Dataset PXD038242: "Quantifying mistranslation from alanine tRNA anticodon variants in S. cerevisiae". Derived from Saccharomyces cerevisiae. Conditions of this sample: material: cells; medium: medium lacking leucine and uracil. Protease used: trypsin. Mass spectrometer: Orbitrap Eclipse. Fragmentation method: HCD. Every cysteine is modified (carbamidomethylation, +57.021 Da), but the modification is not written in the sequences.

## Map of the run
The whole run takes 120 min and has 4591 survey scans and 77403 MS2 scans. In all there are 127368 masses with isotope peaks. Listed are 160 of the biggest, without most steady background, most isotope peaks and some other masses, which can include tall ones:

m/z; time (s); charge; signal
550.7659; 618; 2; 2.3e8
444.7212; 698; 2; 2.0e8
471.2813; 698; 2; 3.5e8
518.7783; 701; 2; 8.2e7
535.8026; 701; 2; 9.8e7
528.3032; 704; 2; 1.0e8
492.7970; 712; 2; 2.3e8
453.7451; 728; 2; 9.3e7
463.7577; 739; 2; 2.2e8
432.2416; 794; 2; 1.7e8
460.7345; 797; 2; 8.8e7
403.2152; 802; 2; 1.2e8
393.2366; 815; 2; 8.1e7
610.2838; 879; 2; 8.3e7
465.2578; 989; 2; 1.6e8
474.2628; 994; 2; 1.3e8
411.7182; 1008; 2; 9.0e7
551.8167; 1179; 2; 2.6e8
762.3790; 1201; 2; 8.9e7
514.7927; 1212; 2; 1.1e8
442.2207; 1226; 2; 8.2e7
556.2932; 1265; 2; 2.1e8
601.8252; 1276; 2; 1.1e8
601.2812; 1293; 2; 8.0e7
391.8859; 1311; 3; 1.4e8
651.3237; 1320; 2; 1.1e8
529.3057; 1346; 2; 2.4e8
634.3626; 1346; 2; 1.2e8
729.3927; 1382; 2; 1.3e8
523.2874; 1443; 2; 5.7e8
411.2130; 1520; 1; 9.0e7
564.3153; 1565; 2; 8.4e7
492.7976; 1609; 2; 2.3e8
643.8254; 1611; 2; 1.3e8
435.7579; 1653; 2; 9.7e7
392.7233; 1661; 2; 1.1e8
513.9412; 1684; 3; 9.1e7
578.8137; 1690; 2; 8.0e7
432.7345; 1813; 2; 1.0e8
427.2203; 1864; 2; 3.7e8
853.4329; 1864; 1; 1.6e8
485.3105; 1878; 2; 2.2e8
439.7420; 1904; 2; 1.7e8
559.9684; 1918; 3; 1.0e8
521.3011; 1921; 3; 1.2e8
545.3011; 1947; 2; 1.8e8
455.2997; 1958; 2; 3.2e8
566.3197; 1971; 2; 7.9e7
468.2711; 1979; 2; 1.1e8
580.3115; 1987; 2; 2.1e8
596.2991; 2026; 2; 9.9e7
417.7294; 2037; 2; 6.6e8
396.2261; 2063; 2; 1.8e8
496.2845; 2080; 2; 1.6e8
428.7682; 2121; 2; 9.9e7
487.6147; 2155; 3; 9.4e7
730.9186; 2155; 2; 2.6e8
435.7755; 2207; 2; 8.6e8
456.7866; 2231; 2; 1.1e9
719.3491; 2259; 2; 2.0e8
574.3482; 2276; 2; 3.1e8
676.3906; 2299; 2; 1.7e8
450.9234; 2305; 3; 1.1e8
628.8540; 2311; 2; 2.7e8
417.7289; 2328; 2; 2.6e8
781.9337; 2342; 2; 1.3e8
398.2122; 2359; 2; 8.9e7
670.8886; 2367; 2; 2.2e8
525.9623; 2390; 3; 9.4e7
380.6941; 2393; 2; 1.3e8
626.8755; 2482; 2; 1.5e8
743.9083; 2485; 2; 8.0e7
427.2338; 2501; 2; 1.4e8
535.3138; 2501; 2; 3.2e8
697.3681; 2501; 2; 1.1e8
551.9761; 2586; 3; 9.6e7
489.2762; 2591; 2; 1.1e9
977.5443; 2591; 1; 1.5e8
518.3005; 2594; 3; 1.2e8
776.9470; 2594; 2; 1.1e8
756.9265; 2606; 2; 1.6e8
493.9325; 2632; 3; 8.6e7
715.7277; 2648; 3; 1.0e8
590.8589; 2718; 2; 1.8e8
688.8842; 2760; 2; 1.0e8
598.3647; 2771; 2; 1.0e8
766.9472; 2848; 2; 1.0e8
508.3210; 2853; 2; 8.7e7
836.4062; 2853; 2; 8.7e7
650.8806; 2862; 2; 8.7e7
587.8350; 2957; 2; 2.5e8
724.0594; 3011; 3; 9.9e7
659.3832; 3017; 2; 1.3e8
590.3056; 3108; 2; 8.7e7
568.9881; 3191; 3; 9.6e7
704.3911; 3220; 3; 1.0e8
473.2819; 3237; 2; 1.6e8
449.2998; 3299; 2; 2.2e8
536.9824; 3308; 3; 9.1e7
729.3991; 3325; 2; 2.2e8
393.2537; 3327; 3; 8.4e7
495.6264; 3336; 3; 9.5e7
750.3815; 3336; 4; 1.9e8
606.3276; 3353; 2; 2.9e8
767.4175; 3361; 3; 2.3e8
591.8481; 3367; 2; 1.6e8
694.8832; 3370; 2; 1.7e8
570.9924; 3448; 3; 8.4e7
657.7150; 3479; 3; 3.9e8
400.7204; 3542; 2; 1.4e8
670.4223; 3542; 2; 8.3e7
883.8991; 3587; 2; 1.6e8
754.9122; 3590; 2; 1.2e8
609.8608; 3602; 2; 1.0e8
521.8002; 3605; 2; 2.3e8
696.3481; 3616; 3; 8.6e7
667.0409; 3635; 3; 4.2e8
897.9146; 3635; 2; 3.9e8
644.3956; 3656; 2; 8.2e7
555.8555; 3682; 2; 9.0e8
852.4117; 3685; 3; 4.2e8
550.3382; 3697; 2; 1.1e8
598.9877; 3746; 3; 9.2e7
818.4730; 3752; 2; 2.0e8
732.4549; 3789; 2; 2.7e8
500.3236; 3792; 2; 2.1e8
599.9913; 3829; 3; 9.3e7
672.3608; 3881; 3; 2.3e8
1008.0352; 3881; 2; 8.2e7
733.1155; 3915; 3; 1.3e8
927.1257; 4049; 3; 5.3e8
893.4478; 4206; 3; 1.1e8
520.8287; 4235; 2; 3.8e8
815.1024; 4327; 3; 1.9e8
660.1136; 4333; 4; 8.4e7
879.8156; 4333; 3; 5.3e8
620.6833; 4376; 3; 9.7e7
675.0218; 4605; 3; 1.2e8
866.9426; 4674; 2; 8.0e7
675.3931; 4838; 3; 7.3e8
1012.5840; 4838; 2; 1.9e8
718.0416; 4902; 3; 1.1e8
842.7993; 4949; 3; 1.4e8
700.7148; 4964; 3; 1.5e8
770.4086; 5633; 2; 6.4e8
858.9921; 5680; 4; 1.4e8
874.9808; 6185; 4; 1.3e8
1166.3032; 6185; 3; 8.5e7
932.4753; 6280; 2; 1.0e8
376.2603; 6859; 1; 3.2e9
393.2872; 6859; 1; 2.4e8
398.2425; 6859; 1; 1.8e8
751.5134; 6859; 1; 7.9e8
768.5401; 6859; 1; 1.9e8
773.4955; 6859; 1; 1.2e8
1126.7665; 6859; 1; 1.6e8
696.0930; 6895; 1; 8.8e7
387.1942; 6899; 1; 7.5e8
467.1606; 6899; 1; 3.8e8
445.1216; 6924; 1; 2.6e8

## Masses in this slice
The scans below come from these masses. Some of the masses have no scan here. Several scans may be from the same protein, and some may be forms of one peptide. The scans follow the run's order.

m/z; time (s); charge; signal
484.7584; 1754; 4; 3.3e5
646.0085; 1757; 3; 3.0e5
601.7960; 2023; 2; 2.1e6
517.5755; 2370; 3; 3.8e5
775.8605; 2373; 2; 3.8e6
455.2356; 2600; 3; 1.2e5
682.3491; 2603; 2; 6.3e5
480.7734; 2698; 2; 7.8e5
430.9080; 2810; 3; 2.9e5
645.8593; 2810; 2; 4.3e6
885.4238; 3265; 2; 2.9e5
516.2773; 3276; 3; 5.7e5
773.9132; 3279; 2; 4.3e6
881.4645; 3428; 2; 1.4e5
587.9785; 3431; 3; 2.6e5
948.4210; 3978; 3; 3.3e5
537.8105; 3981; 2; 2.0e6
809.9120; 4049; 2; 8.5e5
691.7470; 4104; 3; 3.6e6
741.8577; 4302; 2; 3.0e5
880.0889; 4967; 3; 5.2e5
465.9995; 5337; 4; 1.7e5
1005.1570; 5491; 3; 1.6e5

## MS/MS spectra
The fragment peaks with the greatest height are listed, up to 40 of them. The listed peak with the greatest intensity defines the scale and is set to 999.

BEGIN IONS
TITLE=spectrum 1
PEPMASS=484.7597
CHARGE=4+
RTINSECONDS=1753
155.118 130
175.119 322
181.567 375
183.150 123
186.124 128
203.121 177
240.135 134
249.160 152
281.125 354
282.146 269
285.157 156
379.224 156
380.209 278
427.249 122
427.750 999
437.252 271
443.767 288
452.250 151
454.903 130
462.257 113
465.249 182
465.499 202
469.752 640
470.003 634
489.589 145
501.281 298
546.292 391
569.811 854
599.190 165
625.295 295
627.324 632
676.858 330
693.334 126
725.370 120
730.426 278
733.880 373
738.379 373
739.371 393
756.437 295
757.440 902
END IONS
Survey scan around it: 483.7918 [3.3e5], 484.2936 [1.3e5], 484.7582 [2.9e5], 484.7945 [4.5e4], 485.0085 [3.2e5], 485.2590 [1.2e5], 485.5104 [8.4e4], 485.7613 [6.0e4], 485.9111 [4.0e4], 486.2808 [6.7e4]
Sequence: EK[+42.0106]K[+42.0106]NVDHDRPPVYVR (probable, 90%)
From: Glycosylphosphatidylinositol anchor biosynthesis protein 11 (GPI11, Q06636)
Ions assigned: 175.119 (y1) | 282.146 (b2-H2O) | 285.157 (K[+42.0106]N internal) | 380.209 (y9 3+) | 437.252 (y3) | 443.767 (y7 2+) | 452.250 (b3-H2O) | 489.589 (y12 3+) | 501.281 (y8 2+) | 546.292 (y13 3+) | 569.811 (y9 2+) | 627.324 (y10 2+) | 676.858 (y11 2+) | 725.370 (y12-NH3 2+) | 730.426 (y6) | 733.880 (y12 2+)

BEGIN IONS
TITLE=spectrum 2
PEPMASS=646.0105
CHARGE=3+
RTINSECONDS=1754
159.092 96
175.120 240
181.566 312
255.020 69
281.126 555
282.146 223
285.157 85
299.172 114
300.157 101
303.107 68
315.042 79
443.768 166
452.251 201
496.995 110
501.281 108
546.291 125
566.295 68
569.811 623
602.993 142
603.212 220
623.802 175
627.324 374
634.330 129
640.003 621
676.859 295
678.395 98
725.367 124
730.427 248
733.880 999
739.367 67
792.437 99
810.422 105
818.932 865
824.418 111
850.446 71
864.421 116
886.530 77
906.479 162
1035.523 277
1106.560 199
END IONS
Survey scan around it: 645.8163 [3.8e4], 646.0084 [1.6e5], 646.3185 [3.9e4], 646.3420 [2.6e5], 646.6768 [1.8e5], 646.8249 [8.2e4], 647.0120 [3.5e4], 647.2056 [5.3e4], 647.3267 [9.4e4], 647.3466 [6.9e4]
The same neutral mass as scan 1, at another charge and at about the same time. Shared peaks include scan 1's y6, y7 2+, y8 2+, y9 2+, y10 2+, y11 2+, y12 2+ and y13 3+.
Sequence: EK[+42.0106]K[+42.0106]NVDHDRPPVYVR (probable, 90%)
From: Glycosylphosphatidylinositol anchor biosynthesis protein 11 (GPI11, Q06636)
Ions assigned: 175.120 (y1) | 282.146 (b2-H2O) | 285.157 (K[+42.0106]N internal) | 300.157 (b2) | 443.768 (y7 2+) | 452.251 (b3-H2O) | 501.281 (y8 2+) | 546.291 (y13 3+) | 566.295 (b4-H2O) | 569.811 (y9 2+) | 602.993 (y14 3+) | 627.324 (y10 2+) | 640.003 (prec-H2O 3+) | 676.859 (y11 2+) | 725.367 (y12-NH3 2+) | 730.427 (y6) | 733.880 (y12 2+) | 810.422 (y13-NH3 2+) | 818.932 (y13 2+) | 886.530 (y7)

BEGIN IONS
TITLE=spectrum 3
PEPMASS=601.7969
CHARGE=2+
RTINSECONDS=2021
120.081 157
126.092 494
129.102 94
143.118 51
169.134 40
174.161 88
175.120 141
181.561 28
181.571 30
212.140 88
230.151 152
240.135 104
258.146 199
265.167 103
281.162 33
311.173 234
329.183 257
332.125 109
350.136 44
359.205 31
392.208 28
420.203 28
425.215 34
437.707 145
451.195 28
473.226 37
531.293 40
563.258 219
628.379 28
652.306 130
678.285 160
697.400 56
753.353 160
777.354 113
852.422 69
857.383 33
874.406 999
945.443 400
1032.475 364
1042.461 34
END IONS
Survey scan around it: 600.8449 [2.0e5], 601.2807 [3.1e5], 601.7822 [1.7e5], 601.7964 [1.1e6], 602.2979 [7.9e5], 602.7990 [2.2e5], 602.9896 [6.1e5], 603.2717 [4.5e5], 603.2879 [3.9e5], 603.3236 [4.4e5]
Sequence: K[+42.0106]SAPVDSWDR (secure, 99%)
From: Suppressor of kinetochore protein 1 (SKP1, P52286)
Ions assigned: 126.092 (immonium K(ac)-NH3) | 143.118 (a1) | 175.120 (y1) | 230.151 (a2) | 240.135 (b2-H2O) | 258.146 (b2) | 311.173 (b3-H2O) | 329.183 (b3) | 437.707 (y7 2+) | 473.226 (y8 2+) | 563.258 (y4) | 678.285 (y5) | 777.354 (y6) | 857.383 (y7-NH3) | 874.406 (y7) | 945.443 (y8) | 1032.475 (y9)

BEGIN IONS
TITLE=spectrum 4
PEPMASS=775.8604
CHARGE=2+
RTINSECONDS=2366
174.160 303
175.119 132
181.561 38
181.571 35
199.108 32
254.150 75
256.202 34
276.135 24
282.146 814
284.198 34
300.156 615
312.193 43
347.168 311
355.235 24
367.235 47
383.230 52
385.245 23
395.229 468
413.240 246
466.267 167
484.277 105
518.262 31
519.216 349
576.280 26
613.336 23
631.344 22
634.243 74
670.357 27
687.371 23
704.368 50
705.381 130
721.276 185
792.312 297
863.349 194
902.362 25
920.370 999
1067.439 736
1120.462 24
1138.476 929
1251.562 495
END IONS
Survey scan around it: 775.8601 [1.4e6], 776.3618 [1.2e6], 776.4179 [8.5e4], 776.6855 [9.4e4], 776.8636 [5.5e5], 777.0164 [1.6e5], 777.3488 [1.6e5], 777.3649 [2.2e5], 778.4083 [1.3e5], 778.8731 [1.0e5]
Sequence: EK[+42.0106]IAFGAASDGDGDR (secure, 98%)
From: Phosphoglucomutase 1 (PGM1, P33401)
Ions assigned: 175.119 (y1) | 256.202 (K[+42.0106]I-CO internal) | 276.135 (AFG internal) | 282.146 (b2-H2O) | 284.198 (K[+42.0106]I internal) | 300.156 (b2) | 347.168 (y3) | 355.235 (K[+42.0106]IA internal) | 385.245 (a3) | 395.229 (b3-H2O) | 413.240 (b3) | 466.267 (b4-H2O) | 484.277 (b4) | 519.216 (y5) | 613.336 (b5-H2O) | 631.344 (b5) | 634.243 (y6) | 670.357 (b6-H2O) | 721.276 (y7) | 792.312 (y8) | 863.349 (y9) | 902.362 (y10-H2O) | 920.370 (y10) | 1067.439 (y11) | 1120.462 (y12-H2O) | 1138.476 (y12) | 1251.562 (y13)

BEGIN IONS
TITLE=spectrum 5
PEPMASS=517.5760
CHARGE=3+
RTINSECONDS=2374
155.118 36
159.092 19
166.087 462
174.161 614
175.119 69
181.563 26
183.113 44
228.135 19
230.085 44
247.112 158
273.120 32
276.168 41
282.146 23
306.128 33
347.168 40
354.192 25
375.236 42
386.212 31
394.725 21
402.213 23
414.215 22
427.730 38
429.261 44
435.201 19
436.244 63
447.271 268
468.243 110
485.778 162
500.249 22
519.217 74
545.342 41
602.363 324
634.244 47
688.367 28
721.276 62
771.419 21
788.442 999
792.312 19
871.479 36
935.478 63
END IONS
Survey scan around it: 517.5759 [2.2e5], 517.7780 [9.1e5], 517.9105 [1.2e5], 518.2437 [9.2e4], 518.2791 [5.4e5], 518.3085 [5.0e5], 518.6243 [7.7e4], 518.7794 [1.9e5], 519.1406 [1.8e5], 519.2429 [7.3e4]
Same neutral mass as scan 4, in a different charge state and at about the same time. Recurring here: scan 4's y1, y3, y5, y6, y7 and y8.
Sequence: EK[+42.0106]IAFGAASDGDGDR (favoured, 70%); alternatively [+42.0106]-EKIAFGAASDGDGDR (outside chance, 20%)
The site of the modification is ambiguous.
From: Phosphoglucomutase 1 (PGM1, P33401)
Ions assigned (first sequence): 175.119 (y1) | 273.120 (y2-NH3) | 282.146 (b2-H2O) | 347.168 (y3) | 519.217 (y5) | 634.244 (y6) | 688.367 (b6) | 721.276 (y7) | 792.312 (y8)

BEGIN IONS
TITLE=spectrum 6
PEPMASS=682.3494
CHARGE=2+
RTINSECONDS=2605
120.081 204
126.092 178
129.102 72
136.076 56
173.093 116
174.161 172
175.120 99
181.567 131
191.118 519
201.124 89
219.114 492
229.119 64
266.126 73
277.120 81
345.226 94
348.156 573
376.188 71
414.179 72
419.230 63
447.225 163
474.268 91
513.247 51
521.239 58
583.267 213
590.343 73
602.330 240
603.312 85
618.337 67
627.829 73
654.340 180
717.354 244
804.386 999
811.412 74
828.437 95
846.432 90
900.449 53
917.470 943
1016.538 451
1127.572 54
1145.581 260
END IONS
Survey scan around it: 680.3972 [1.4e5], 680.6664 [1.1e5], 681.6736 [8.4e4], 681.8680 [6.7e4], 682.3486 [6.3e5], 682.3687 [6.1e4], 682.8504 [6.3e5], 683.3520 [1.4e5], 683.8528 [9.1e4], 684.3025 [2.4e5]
Sequence: AFEVLSNEEK[+42.0106]R (secure, 99%)
From: Protein HLJ1 (HLJ1, P48353)
Ions assigned: 120.081 (immonium F) | 126.092 (immonium K(ac)-NH3) | 175.120 (y1) | 191.118 (a2) | 201.124 (LS internal) | 219.114 (b2) | 229.119 (EV internal) | 277.120 (FE internal) | 345.226 (y2) | 348.156 (b3) | 376.188 (FEV internal) | 419.230 (a4) | 447.225 (b4) | 474.268 (y3) | 603.312 (y4) | 717.354 (y5) | 804.386 (y6) | 900.449 (y7-NH3) | 917.470 (y7) | 1016.538 (y8) | 1127.572 (y9-H2O) | 1145.581 (y9)

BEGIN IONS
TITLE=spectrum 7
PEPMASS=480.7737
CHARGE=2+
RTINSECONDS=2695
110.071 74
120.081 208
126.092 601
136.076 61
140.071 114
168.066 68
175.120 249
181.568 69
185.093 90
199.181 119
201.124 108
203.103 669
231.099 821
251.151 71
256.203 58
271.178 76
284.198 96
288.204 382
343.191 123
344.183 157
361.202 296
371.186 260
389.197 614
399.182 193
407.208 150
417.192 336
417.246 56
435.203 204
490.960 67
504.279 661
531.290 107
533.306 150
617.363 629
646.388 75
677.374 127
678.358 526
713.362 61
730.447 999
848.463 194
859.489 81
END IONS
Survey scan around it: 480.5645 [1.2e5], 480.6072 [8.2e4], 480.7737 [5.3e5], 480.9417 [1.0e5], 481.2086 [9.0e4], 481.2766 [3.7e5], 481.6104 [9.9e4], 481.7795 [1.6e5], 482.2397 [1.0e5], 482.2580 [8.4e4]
Sequence: TELISELR (secure, 99%)
From: Conserved oligomeric Golgi complex subunit 3 (COG3, P40094)
Ions assigned: 175.120 (y1) | 201.124 (IS internal) | 203.103 (a2) | 231.099 (b2) | 271.178 (y2-NH3) | 288.204 (y2) | 344.183 (b3) | 417.246 (y3) | 504.279 (y4) | 617.363 (y5) | 730.447 (y6) | 859.489 (y7)

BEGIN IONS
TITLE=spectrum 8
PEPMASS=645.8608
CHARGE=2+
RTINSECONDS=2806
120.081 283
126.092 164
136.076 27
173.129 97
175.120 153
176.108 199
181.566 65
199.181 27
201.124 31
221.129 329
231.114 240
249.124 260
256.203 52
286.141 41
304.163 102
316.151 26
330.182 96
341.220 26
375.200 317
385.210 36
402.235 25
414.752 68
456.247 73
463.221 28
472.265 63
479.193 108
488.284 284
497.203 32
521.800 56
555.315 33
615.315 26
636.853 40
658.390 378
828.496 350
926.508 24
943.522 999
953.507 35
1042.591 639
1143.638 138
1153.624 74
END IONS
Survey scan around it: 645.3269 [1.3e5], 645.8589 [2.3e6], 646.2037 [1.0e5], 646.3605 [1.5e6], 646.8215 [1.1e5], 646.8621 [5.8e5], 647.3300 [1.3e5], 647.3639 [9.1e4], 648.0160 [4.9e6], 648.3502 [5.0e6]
Sequence: FTVDK[+42.0106]K[+42.0106]IAER (probable, 90%)
From: Suppressor of kinetochore protein 1 (SKP1, P52286)
Ions assigned: 120.081 (immonium F) | 126.092 (immonium K(ac)-NH3) | 173.129 (TV-CO internal) | 175.120 (y1) | 201.124 (TV internal) | 221.129 (a2) | 231.114 (b2-H2O) | 249.124 (b2) | 286.141 (DK[+42.0106] internal) | 304.163 (y2) | 316.151 (TVD internal) | 330.182 (b3-H2O) | 341.220 (K[+42.0106]K[+42.0106] internal) | 375.200 (y3) | 385.210 (VDK[+42.0106] internal) | 414.752 (y6 2+) | 456.247 (DK[+42.0106]K[+42.0106] internal) | 463.221 (b4) | 472.265 (y7 2+) | 488.284 (y4) | 521.800 (y8 2+) | 555.315 (VDK[+42.0106]K[+42.0106] internal) | 615.315 (b5-H2O) | 636.853 (prec-H2O 2+) | 658.390 (y5) | 828.496 (y6) | 943.522 (y7) | 1042.591 (y8) | 1143.638 (y9)

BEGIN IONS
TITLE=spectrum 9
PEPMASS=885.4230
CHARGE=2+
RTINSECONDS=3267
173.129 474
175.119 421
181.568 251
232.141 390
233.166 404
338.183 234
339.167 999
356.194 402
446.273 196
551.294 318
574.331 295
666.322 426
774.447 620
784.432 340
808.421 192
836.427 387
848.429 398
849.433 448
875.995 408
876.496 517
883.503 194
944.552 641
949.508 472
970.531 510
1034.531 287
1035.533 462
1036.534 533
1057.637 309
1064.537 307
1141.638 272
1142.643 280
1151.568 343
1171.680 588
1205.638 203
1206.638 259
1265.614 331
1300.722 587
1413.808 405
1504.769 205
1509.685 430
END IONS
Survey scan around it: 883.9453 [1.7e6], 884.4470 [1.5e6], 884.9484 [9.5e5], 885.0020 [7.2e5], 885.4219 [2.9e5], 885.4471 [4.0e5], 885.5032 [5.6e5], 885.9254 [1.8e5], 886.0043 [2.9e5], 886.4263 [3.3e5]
Sequence: FLDENSDLK[+42.0106]DAAAYR (secure, 99%)
From: Conserved oligomeric Golgi complex subunit 3 (COG3, P40094)
Ions assigned: 175.119 (y1) | 233.166 (a2) | 338.183 (y2) | 551.294 (y5) | 666.322 (y6) | 836.427 (y7) | 949.508 (y8) | 1064.537 (y9) | 1151.568 (y10) | 1265.614 (y11) | 1509.685 (y13)

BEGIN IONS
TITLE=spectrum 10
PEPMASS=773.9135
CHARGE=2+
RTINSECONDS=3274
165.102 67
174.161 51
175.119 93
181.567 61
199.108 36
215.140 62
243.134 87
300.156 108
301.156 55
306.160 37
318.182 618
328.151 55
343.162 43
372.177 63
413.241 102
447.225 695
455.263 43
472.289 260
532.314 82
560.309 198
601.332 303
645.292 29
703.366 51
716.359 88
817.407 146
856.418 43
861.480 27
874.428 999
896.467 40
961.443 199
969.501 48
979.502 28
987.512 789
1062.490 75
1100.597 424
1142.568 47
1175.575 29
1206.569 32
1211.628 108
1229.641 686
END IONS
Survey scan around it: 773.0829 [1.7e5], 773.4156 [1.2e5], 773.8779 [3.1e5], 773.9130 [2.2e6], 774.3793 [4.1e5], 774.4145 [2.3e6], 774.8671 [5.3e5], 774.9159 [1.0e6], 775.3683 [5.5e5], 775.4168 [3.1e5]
Sequence: FK[+42.0106]EILGTDEPTVR (secure, 99%)
From: Phosphoglucomutase 1 (PGM1, P33401)
Ions assigned: 175.119 (y1) | 199.108 (PT internal) | 215.140 (EI-CO internal) | 243.134 (EI internal) | 300.156 (K[+42.0106]E internal) | 301.156 (b2-NH3) | 318.182 (b2) | 328.151 (EPT internal) | 413.241 (K[+42.0106]EI internal) | 447.225 (b3) | 455.263 (y4-NH3) | 472.289 (y4) | 532.314 (a4) | 560.309 (b4) | 601.332 (y5) | 716.359 (y6) | 817.407 (y7) | 856.418 (y8-H2O) | 874.428 (y8) | 969.501 (y9-H2O) | 987.512 (y9) | 1100.597 (y10) | 1211.628 (y11-H2O) | 1229.641 (y11)

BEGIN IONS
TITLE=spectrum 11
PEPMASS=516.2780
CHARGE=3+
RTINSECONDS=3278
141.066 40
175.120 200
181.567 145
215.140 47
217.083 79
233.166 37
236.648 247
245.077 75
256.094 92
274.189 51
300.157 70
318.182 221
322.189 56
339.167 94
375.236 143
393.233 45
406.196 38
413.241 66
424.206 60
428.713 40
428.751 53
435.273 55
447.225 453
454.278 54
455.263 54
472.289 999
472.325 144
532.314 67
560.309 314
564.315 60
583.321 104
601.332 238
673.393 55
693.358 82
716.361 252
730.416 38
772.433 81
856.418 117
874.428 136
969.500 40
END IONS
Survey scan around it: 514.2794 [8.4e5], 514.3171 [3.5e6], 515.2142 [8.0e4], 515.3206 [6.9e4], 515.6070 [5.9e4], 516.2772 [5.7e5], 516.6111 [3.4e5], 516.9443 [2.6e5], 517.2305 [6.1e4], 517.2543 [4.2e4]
The same neutral mass as scan 10, at another charge and at about the same time. Shared peaks include scan 10's b2, b3, b4, y1, y4, y5, y6 and y8.
Sequence: FK[+42.0106]EILGTDEPTVR (probable, 90%); alternatively [+42.0106]-FKEILGTDEPTVR (outside chance, 5%)
The site of the modification is ambiguous.
From: Phosphoglucomutase 1 (PGM1, P33401)
Ions assigned (first sequence): 175.120 (y1) | 217.083 (TD internal) | 236.648 (y4 2+) | 245.077 (DE internal) | 274.189 (y2) | 300.157 (K[+42.0106]E internal) | 318.182 (b2) | 375.236 (y3) | 413.241 (K[+42.0106]EI internal) | 428.713 (y8-H2O 2+) | 447.225 (b3) | 454.278 (y4-H2O) | 455.263 (y4-NH3) | 472.289 (y4) | 532.314 (a4) | 560.309 (b4) | 583.321 (y5-H2O) | 601.332 (y5) | 673.393 (b5) | 716.361 (y6) | 730.416 (b6) | 856.418 (y8-H2O) | 874.428 (y8) | 969.500 (y9-H2O)

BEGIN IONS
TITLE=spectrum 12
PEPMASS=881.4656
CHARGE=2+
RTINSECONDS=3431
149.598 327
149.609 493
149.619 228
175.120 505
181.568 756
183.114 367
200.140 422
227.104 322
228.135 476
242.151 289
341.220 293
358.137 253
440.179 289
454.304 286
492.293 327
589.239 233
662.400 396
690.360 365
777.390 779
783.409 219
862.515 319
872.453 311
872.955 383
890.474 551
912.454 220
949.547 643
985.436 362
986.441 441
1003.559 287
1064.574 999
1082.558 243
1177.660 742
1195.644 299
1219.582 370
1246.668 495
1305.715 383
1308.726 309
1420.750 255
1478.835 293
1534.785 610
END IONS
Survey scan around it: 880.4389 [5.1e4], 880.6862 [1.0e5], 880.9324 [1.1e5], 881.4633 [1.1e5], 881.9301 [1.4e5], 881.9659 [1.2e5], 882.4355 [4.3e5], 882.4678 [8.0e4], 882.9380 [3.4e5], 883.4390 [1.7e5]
Sequence: QVNDQLDSSIK[+42.0106]K[+42.0106]FR (probable, 90%)
From: Conserved oligomeric Golgi complex subunit 3 (COG3, P40094)
Ions assigned: 175.120 (y1) | 200.140 (a2) | 228.135 (b2) | 242.151 (QL internal) | 341.220 (K[+42.0106]K[+42.0106] internal) | 358.137 (NDQ internal) | 440.179 (b4-NH3) | 454.304 (IK[+42.0106]K[+42.0106] internal) | 492.293 (y3) | 662.400 (y4) | 862.515 (y6) | 872.453 (prec-H2O 2+) | 872.955 (prec-NH3 2+) | 949.547 (y7) | 1064.574 (y8) | 1177.660 (y9) | 1305.715 (y10) | 1420.750 (y11) | 1534.785 (y12)

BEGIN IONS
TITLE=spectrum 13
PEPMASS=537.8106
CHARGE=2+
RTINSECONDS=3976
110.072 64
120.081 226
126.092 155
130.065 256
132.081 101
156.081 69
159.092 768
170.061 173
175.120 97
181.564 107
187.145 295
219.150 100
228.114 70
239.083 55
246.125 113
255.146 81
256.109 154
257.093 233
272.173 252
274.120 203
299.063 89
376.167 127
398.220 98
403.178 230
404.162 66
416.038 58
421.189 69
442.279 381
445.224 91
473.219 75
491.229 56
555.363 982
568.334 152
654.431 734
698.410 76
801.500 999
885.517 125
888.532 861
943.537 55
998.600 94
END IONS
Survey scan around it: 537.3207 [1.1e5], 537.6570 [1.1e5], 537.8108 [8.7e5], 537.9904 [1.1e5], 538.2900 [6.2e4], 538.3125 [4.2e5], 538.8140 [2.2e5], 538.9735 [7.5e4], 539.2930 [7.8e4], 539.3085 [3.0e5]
Sequence: WSFVIK[+42.0106]PR (secure, 99%)
From: Mitochondrial pyruvate carrier 2 (MPC2, P38857)
Ions assigned: 120.081 (immonium F) | 126.092 (immonium K(ac)-NH3) | 159.092 (immonium W) | 175.120 (y1) | 246.125 (a2) | 255.146 (y2-NH3) | 256.109 (b2-H2O) | 272.173 (y2) | 274.120 (b2) | 403.178 (b3-H2O) | 421.189 (b3) | 442.279 (y3) | 555.363 (y4) | 654.431 (y5) | 801.500 (y6) | 888.532 (y7)

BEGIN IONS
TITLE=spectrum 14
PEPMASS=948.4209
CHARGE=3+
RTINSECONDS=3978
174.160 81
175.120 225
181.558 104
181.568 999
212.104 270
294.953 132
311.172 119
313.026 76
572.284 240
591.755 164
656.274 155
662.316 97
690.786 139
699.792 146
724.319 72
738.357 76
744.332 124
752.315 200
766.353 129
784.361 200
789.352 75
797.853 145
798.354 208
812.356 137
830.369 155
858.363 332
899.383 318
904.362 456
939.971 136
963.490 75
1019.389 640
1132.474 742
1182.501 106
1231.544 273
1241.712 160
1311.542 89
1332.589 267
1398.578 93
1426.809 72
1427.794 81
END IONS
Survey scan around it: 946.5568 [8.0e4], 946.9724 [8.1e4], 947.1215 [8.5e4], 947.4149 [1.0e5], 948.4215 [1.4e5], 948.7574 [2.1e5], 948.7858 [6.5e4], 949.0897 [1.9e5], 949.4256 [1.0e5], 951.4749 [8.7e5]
Sequence: PNVCGSHFPADESLTVIDCGDFSYR (secure, 99%)
From: Phosphoglucomutase 1 (PGM1, P33401)
Ions assigned: 175.120 (y1) | 212.104 (b2) | 311.172 (b3) | 572.284 (y4) | 591.755 (b11 2+) | 656.274 (b12 2+) | 690.786 (b13-H2O 2+) | 699.792 (b13 2+) | 724.319 (a7) | 744.332 (y6) | 752.315 (b7) | 797.853 (b15-H2O 2+) | 798.354 (b15-H2O 2+ iso1) | 899.383 (b8) | 904.362 (y7) | 1019.389 (y8) | 1132.474 (y9) | 1182.501 (b11) | 1231.544 (y10) | 1311.542 (b12) | 1332.589 (y11) | 1398.578 (b13)

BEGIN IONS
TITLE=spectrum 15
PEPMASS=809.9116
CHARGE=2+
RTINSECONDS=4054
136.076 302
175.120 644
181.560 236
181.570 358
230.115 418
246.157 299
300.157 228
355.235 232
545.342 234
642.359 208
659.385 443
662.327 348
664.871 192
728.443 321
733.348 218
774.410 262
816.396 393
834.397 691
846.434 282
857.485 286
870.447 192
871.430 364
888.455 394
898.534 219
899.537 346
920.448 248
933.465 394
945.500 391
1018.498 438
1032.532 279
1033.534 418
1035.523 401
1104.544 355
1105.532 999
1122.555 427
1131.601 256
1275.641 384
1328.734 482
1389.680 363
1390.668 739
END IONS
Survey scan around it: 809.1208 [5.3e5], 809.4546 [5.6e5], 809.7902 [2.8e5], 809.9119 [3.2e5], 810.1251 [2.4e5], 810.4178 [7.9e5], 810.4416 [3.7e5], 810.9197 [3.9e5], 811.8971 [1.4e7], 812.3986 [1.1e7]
Sequence: [+42.0106]-MVTSNVVLVSGEGER (probable, 90%)
From: Suppressor of kinetochore protein 1 (SKP1, P52286)
Ions assigned: 175.120 (y1) | 733.348 (y7) | 846.434 (y8) | 945.500 (y9)

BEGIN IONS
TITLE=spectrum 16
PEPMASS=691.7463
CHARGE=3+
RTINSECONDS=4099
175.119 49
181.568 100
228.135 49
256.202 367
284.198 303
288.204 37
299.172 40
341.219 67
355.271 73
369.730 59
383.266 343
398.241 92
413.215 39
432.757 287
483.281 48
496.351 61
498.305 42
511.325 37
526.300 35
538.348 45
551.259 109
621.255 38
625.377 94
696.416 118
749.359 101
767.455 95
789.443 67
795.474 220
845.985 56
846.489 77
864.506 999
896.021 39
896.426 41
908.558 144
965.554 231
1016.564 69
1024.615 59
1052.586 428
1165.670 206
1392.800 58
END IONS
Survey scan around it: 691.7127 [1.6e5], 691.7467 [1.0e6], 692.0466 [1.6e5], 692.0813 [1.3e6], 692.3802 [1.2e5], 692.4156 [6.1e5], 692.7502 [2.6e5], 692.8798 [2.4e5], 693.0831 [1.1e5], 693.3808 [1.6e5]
Sequence: K[+42.0106]LVIGQGGLLSTPAASHIIR (favoured, 65%); alternatively [+42.0106]-KLVIGQGGLLSTPAASHIIR (outside chance, 35%)
The site of the modification is ambiguous.
From: Phosphoglucomutase 1 (PGM1, P33401)
Ions assigned (first sequence): 175.119 (y1) | 228.135 (GGL internal) | 256.202 (a2) | 284.198 (b2) | 288.204 (y2) | 299.172 (IGQ internal) | 341.219 (b6 2+) | 355.271 (a3) | 369.730 (b7 2+) | 383.266 (b3) | 398.241 (b8 2+) | 432.757 (y8 2+) | 483.281 (y9 2+) | 496.351 (b4) | 511.325 (b10 2+) | 538.348 (y4) | 625.377 (y5) | 696.416 (y6) | 767.455 (y7) | 789.443 (y16 2+) | 795.474 (b8) | 845.985 (y17 2+) | 846.489 (y8-H2O) | 864.506 (y8) | 908.558 (b9) | 965.554 (y9) | 1052.586 (y10) | 1165.670 (y11) | 1392.800 (y14)

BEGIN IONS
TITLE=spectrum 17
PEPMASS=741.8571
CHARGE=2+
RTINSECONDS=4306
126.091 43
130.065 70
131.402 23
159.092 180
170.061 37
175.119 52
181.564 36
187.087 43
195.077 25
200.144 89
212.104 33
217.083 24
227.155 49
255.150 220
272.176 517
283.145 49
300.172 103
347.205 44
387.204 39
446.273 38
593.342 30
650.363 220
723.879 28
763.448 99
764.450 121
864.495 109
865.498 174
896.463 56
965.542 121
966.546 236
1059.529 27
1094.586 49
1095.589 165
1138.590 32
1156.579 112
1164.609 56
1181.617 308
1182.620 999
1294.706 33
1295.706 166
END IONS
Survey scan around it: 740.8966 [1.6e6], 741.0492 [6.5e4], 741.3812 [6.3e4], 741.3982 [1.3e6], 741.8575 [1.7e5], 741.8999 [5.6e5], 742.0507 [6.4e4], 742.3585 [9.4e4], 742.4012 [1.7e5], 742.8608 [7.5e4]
Sequence: NPDPYGFEGIFAR (probable, 90%)
From: DOCK-like protein 1 (DCK1, Q06409)
Ions assigned: 175.119 (y1) | 195.077 (b2-NH3) | 212.104 (b2) | 896.463 (y8) | 1059.529 (y9) | 1156.579 (y10)

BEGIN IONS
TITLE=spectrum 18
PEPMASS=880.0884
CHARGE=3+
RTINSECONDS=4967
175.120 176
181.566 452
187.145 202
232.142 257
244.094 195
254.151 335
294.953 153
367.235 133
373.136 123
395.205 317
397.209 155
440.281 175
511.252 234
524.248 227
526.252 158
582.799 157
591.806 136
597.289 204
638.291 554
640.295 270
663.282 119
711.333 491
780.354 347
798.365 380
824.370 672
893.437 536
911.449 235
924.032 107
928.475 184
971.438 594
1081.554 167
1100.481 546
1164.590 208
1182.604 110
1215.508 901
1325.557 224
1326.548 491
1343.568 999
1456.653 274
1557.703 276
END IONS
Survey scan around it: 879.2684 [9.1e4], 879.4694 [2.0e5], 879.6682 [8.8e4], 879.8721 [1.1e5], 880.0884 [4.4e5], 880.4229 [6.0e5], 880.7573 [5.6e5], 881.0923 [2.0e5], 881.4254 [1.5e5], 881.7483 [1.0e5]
Sequence: NPEK[+42.0106]EASIK[+42.0106]TIQDEFWNEYGR (uncertain, 60%); alternatively [+42.0106]-NPEKEASIK[+42.0106]TIQDEFWNEYGR (outside chance, 10%); alternatively anything else (outside chance, 30%)
The site of the modification is ambiguous.
From: Phosphoglucomutase 1 (PGM1, P33401), if the peptide is right
Ions assigned (first sequence): 175.120 (y1) | 232.142 (y2) | 244.094 (QD internal) | 373.136 (QDE internal) | 395.205 (y3) | 397.209 (PEK[+42.0106] internal) | 511.252 (b4) | 524.248 (y4) | 526.252 (PEK[+42.0106]E internal) | 582.799 (b10-H2O 2+) | 591.806 (b10 2+) | 597.289 (PEK[+42.0106]EA internal) | 638.291 (y5) | 640.295 (b5) | 663.282 (y10-H2O 2+) | 711.333 (b6) | 780.354 (b7-H2O) | 798.365 (b7) | 824.370 (y6) | 893.437 (b8-H2O) | 911.449 (b8) | 971.438 (y7) | 1081.554 (b9) | 1100.481 (y8) | 1164.590 (b10-H2O) | 1182.604 (b10) | 1215.508 (y9) | 1325.557 (y10-H2O) | 1326.548 (y10-NH3) | 1343.568 (y10) | 1456.653 (y11) | 1557.703 (y12)

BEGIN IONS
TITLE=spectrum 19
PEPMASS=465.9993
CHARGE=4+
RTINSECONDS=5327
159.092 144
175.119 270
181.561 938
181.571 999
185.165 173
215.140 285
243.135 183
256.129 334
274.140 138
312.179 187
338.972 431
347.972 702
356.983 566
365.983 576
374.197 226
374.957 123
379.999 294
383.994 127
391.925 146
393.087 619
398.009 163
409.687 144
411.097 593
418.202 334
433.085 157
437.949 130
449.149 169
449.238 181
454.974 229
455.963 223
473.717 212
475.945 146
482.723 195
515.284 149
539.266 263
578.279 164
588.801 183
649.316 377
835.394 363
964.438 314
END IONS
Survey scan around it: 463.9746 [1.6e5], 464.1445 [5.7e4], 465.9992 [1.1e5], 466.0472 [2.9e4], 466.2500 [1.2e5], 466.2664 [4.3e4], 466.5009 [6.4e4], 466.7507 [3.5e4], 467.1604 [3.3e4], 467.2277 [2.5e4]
Sequence: SSVLQK[+42.0106]VIEWAEHHR (secure, 99%)
From: Suppressor of kinetochore protein 1 (SKP1, P52286)
Ions assigned: 159.092 (immonium W) | 175.119 (y1) | 256.129 (b3-H2O) | 274.140 (b3) | 312.179 (y2) | 409.687 (y6-NH3 2+) | 418.202 (y6 2+) | 449.238 (y3) | 473.717 (y7-H2O 2+) | 482.723 (y7 2+) | 515.284 (b5) | 539.266 (y8 2+) | 578.279 (y4) | 588.801 (y9 2+) | 649.316 (y5) | 835.394 (y6) | 964.438 (y7)

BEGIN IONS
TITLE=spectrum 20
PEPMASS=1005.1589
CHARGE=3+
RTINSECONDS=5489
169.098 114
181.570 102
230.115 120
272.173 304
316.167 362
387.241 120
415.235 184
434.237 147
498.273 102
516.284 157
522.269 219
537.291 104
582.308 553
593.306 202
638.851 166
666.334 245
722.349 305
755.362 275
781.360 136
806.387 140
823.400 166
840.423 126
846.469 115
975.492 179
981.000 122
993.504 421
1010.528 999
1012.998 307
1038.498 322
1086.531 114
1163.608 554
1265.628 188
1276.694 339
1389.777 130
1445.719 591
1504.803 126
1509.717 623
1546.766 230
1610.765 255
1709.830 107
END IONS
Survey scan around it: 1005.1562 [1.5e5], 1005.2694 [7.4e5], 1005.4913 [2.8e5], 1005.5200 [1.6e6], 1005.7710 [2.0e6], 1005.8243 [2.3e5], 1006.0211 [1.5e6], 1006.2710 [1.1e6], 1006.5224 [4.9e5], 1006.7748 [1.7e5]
Sequence: unknown

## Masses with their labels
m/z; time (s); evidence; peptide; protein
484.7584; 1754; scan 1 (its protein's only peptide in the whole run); EK[+42.0106]K[+42.0106]NVDHDRPPVYVR; GPI11 (rests on one peptide)
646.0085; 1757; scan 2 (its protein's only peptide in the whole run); EK[+42.0106]K[+42.0106]NVDHDRPPVYVR; GPI11 (rests on one peptide)
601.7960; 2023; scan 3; K[+42.0106]SAPVDSWDR; SKP1
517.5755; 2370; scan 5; EK[+42.0106]IAFGAASDGDGDR (site uncertain); PGM1
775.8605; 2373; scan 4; EK[+42.0106]IAFGAASDGDGDR; PGM1
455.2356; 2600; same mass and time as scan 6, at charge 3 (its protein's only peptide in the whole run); AFEVLSNEEK[+42.0106]R; HLJ1 (rests on one peptide)
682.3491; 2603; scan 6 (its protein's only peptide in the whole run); AFEVLSNEEK[+42.0106]R; HLJ1 (rests on one peptide)
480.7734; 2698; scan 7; TELISELR; COG3
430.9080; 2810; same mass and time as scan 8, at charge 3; FTVDK[+42.0106]K[+42.0106]IAER; SKP1
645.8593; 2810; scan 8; FTVDK[+42.0106]K[+42.0106]IAER; SKP1
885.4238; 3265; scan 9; FLDENSDLK[+42.0106]DAAAYR; COG3
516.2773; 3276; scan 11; FK[+42.0106]EILGTDEPTVR (site uncertain); PGM1
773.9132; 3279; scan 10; FK[+42.0106]EILGTDEPTVR; PGM1
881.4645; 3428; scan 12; QVNDQLDSSIK[+42.0106]K[+42.0106]FR; COG3
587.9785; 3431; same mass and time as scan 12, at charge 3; QVNDQLDSSIK[+42.0106]K[+42.0106]FR; COG3
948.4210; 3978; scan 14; PNVCGSHFPADESLTVIDCGDFSYR; PGM1
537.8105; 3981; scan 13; WSFVIK[+42.0106]PR; MPC2
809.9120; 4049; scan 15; [+42.0106]-MVTSNVVLVSGEGER; SKP1
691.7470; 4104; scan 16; K[+42.0106]LVIGQGGLLSTPAASHIIR (site uncertain); PGM1
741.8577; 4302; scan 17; NPDPYGFEGIFAR; DCK1
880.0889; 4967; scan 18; NPEK[+42.0106]EASIK[+42.0106]TIQDEFWNEYGR (uncertain); PGM1, if the peptide is right
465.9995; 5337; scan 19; SSVLQK[+42.0106]VIEWAEHHR; SKP1
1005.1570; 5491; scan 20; unknown; -

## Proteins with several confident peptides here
- Scans 3, 8, 15 and 19: 4 peptides of Suppressor of kinetochore protein 1 (SKP1, P52286). These scans cover residues 1-25, 84-98 and 112-121 of its 194 residues.
- Scans 4, 5, 10, 11, 14 and 16: 4 peptides of Phosphoglucomutase 1 (PGM1, P33401). These scans cover residues 85-104, 282-296, 462-486 and 557-569 of its 570 residues. Scan 18 may belong here too.
- Scans 7, 9 and 12: 3 peptides of Conserved oligomeric Golgi complex subunit 3 (COG3, P40094). These scans cover residues 106-119, 193-207 and 668-675 of its 801 residues.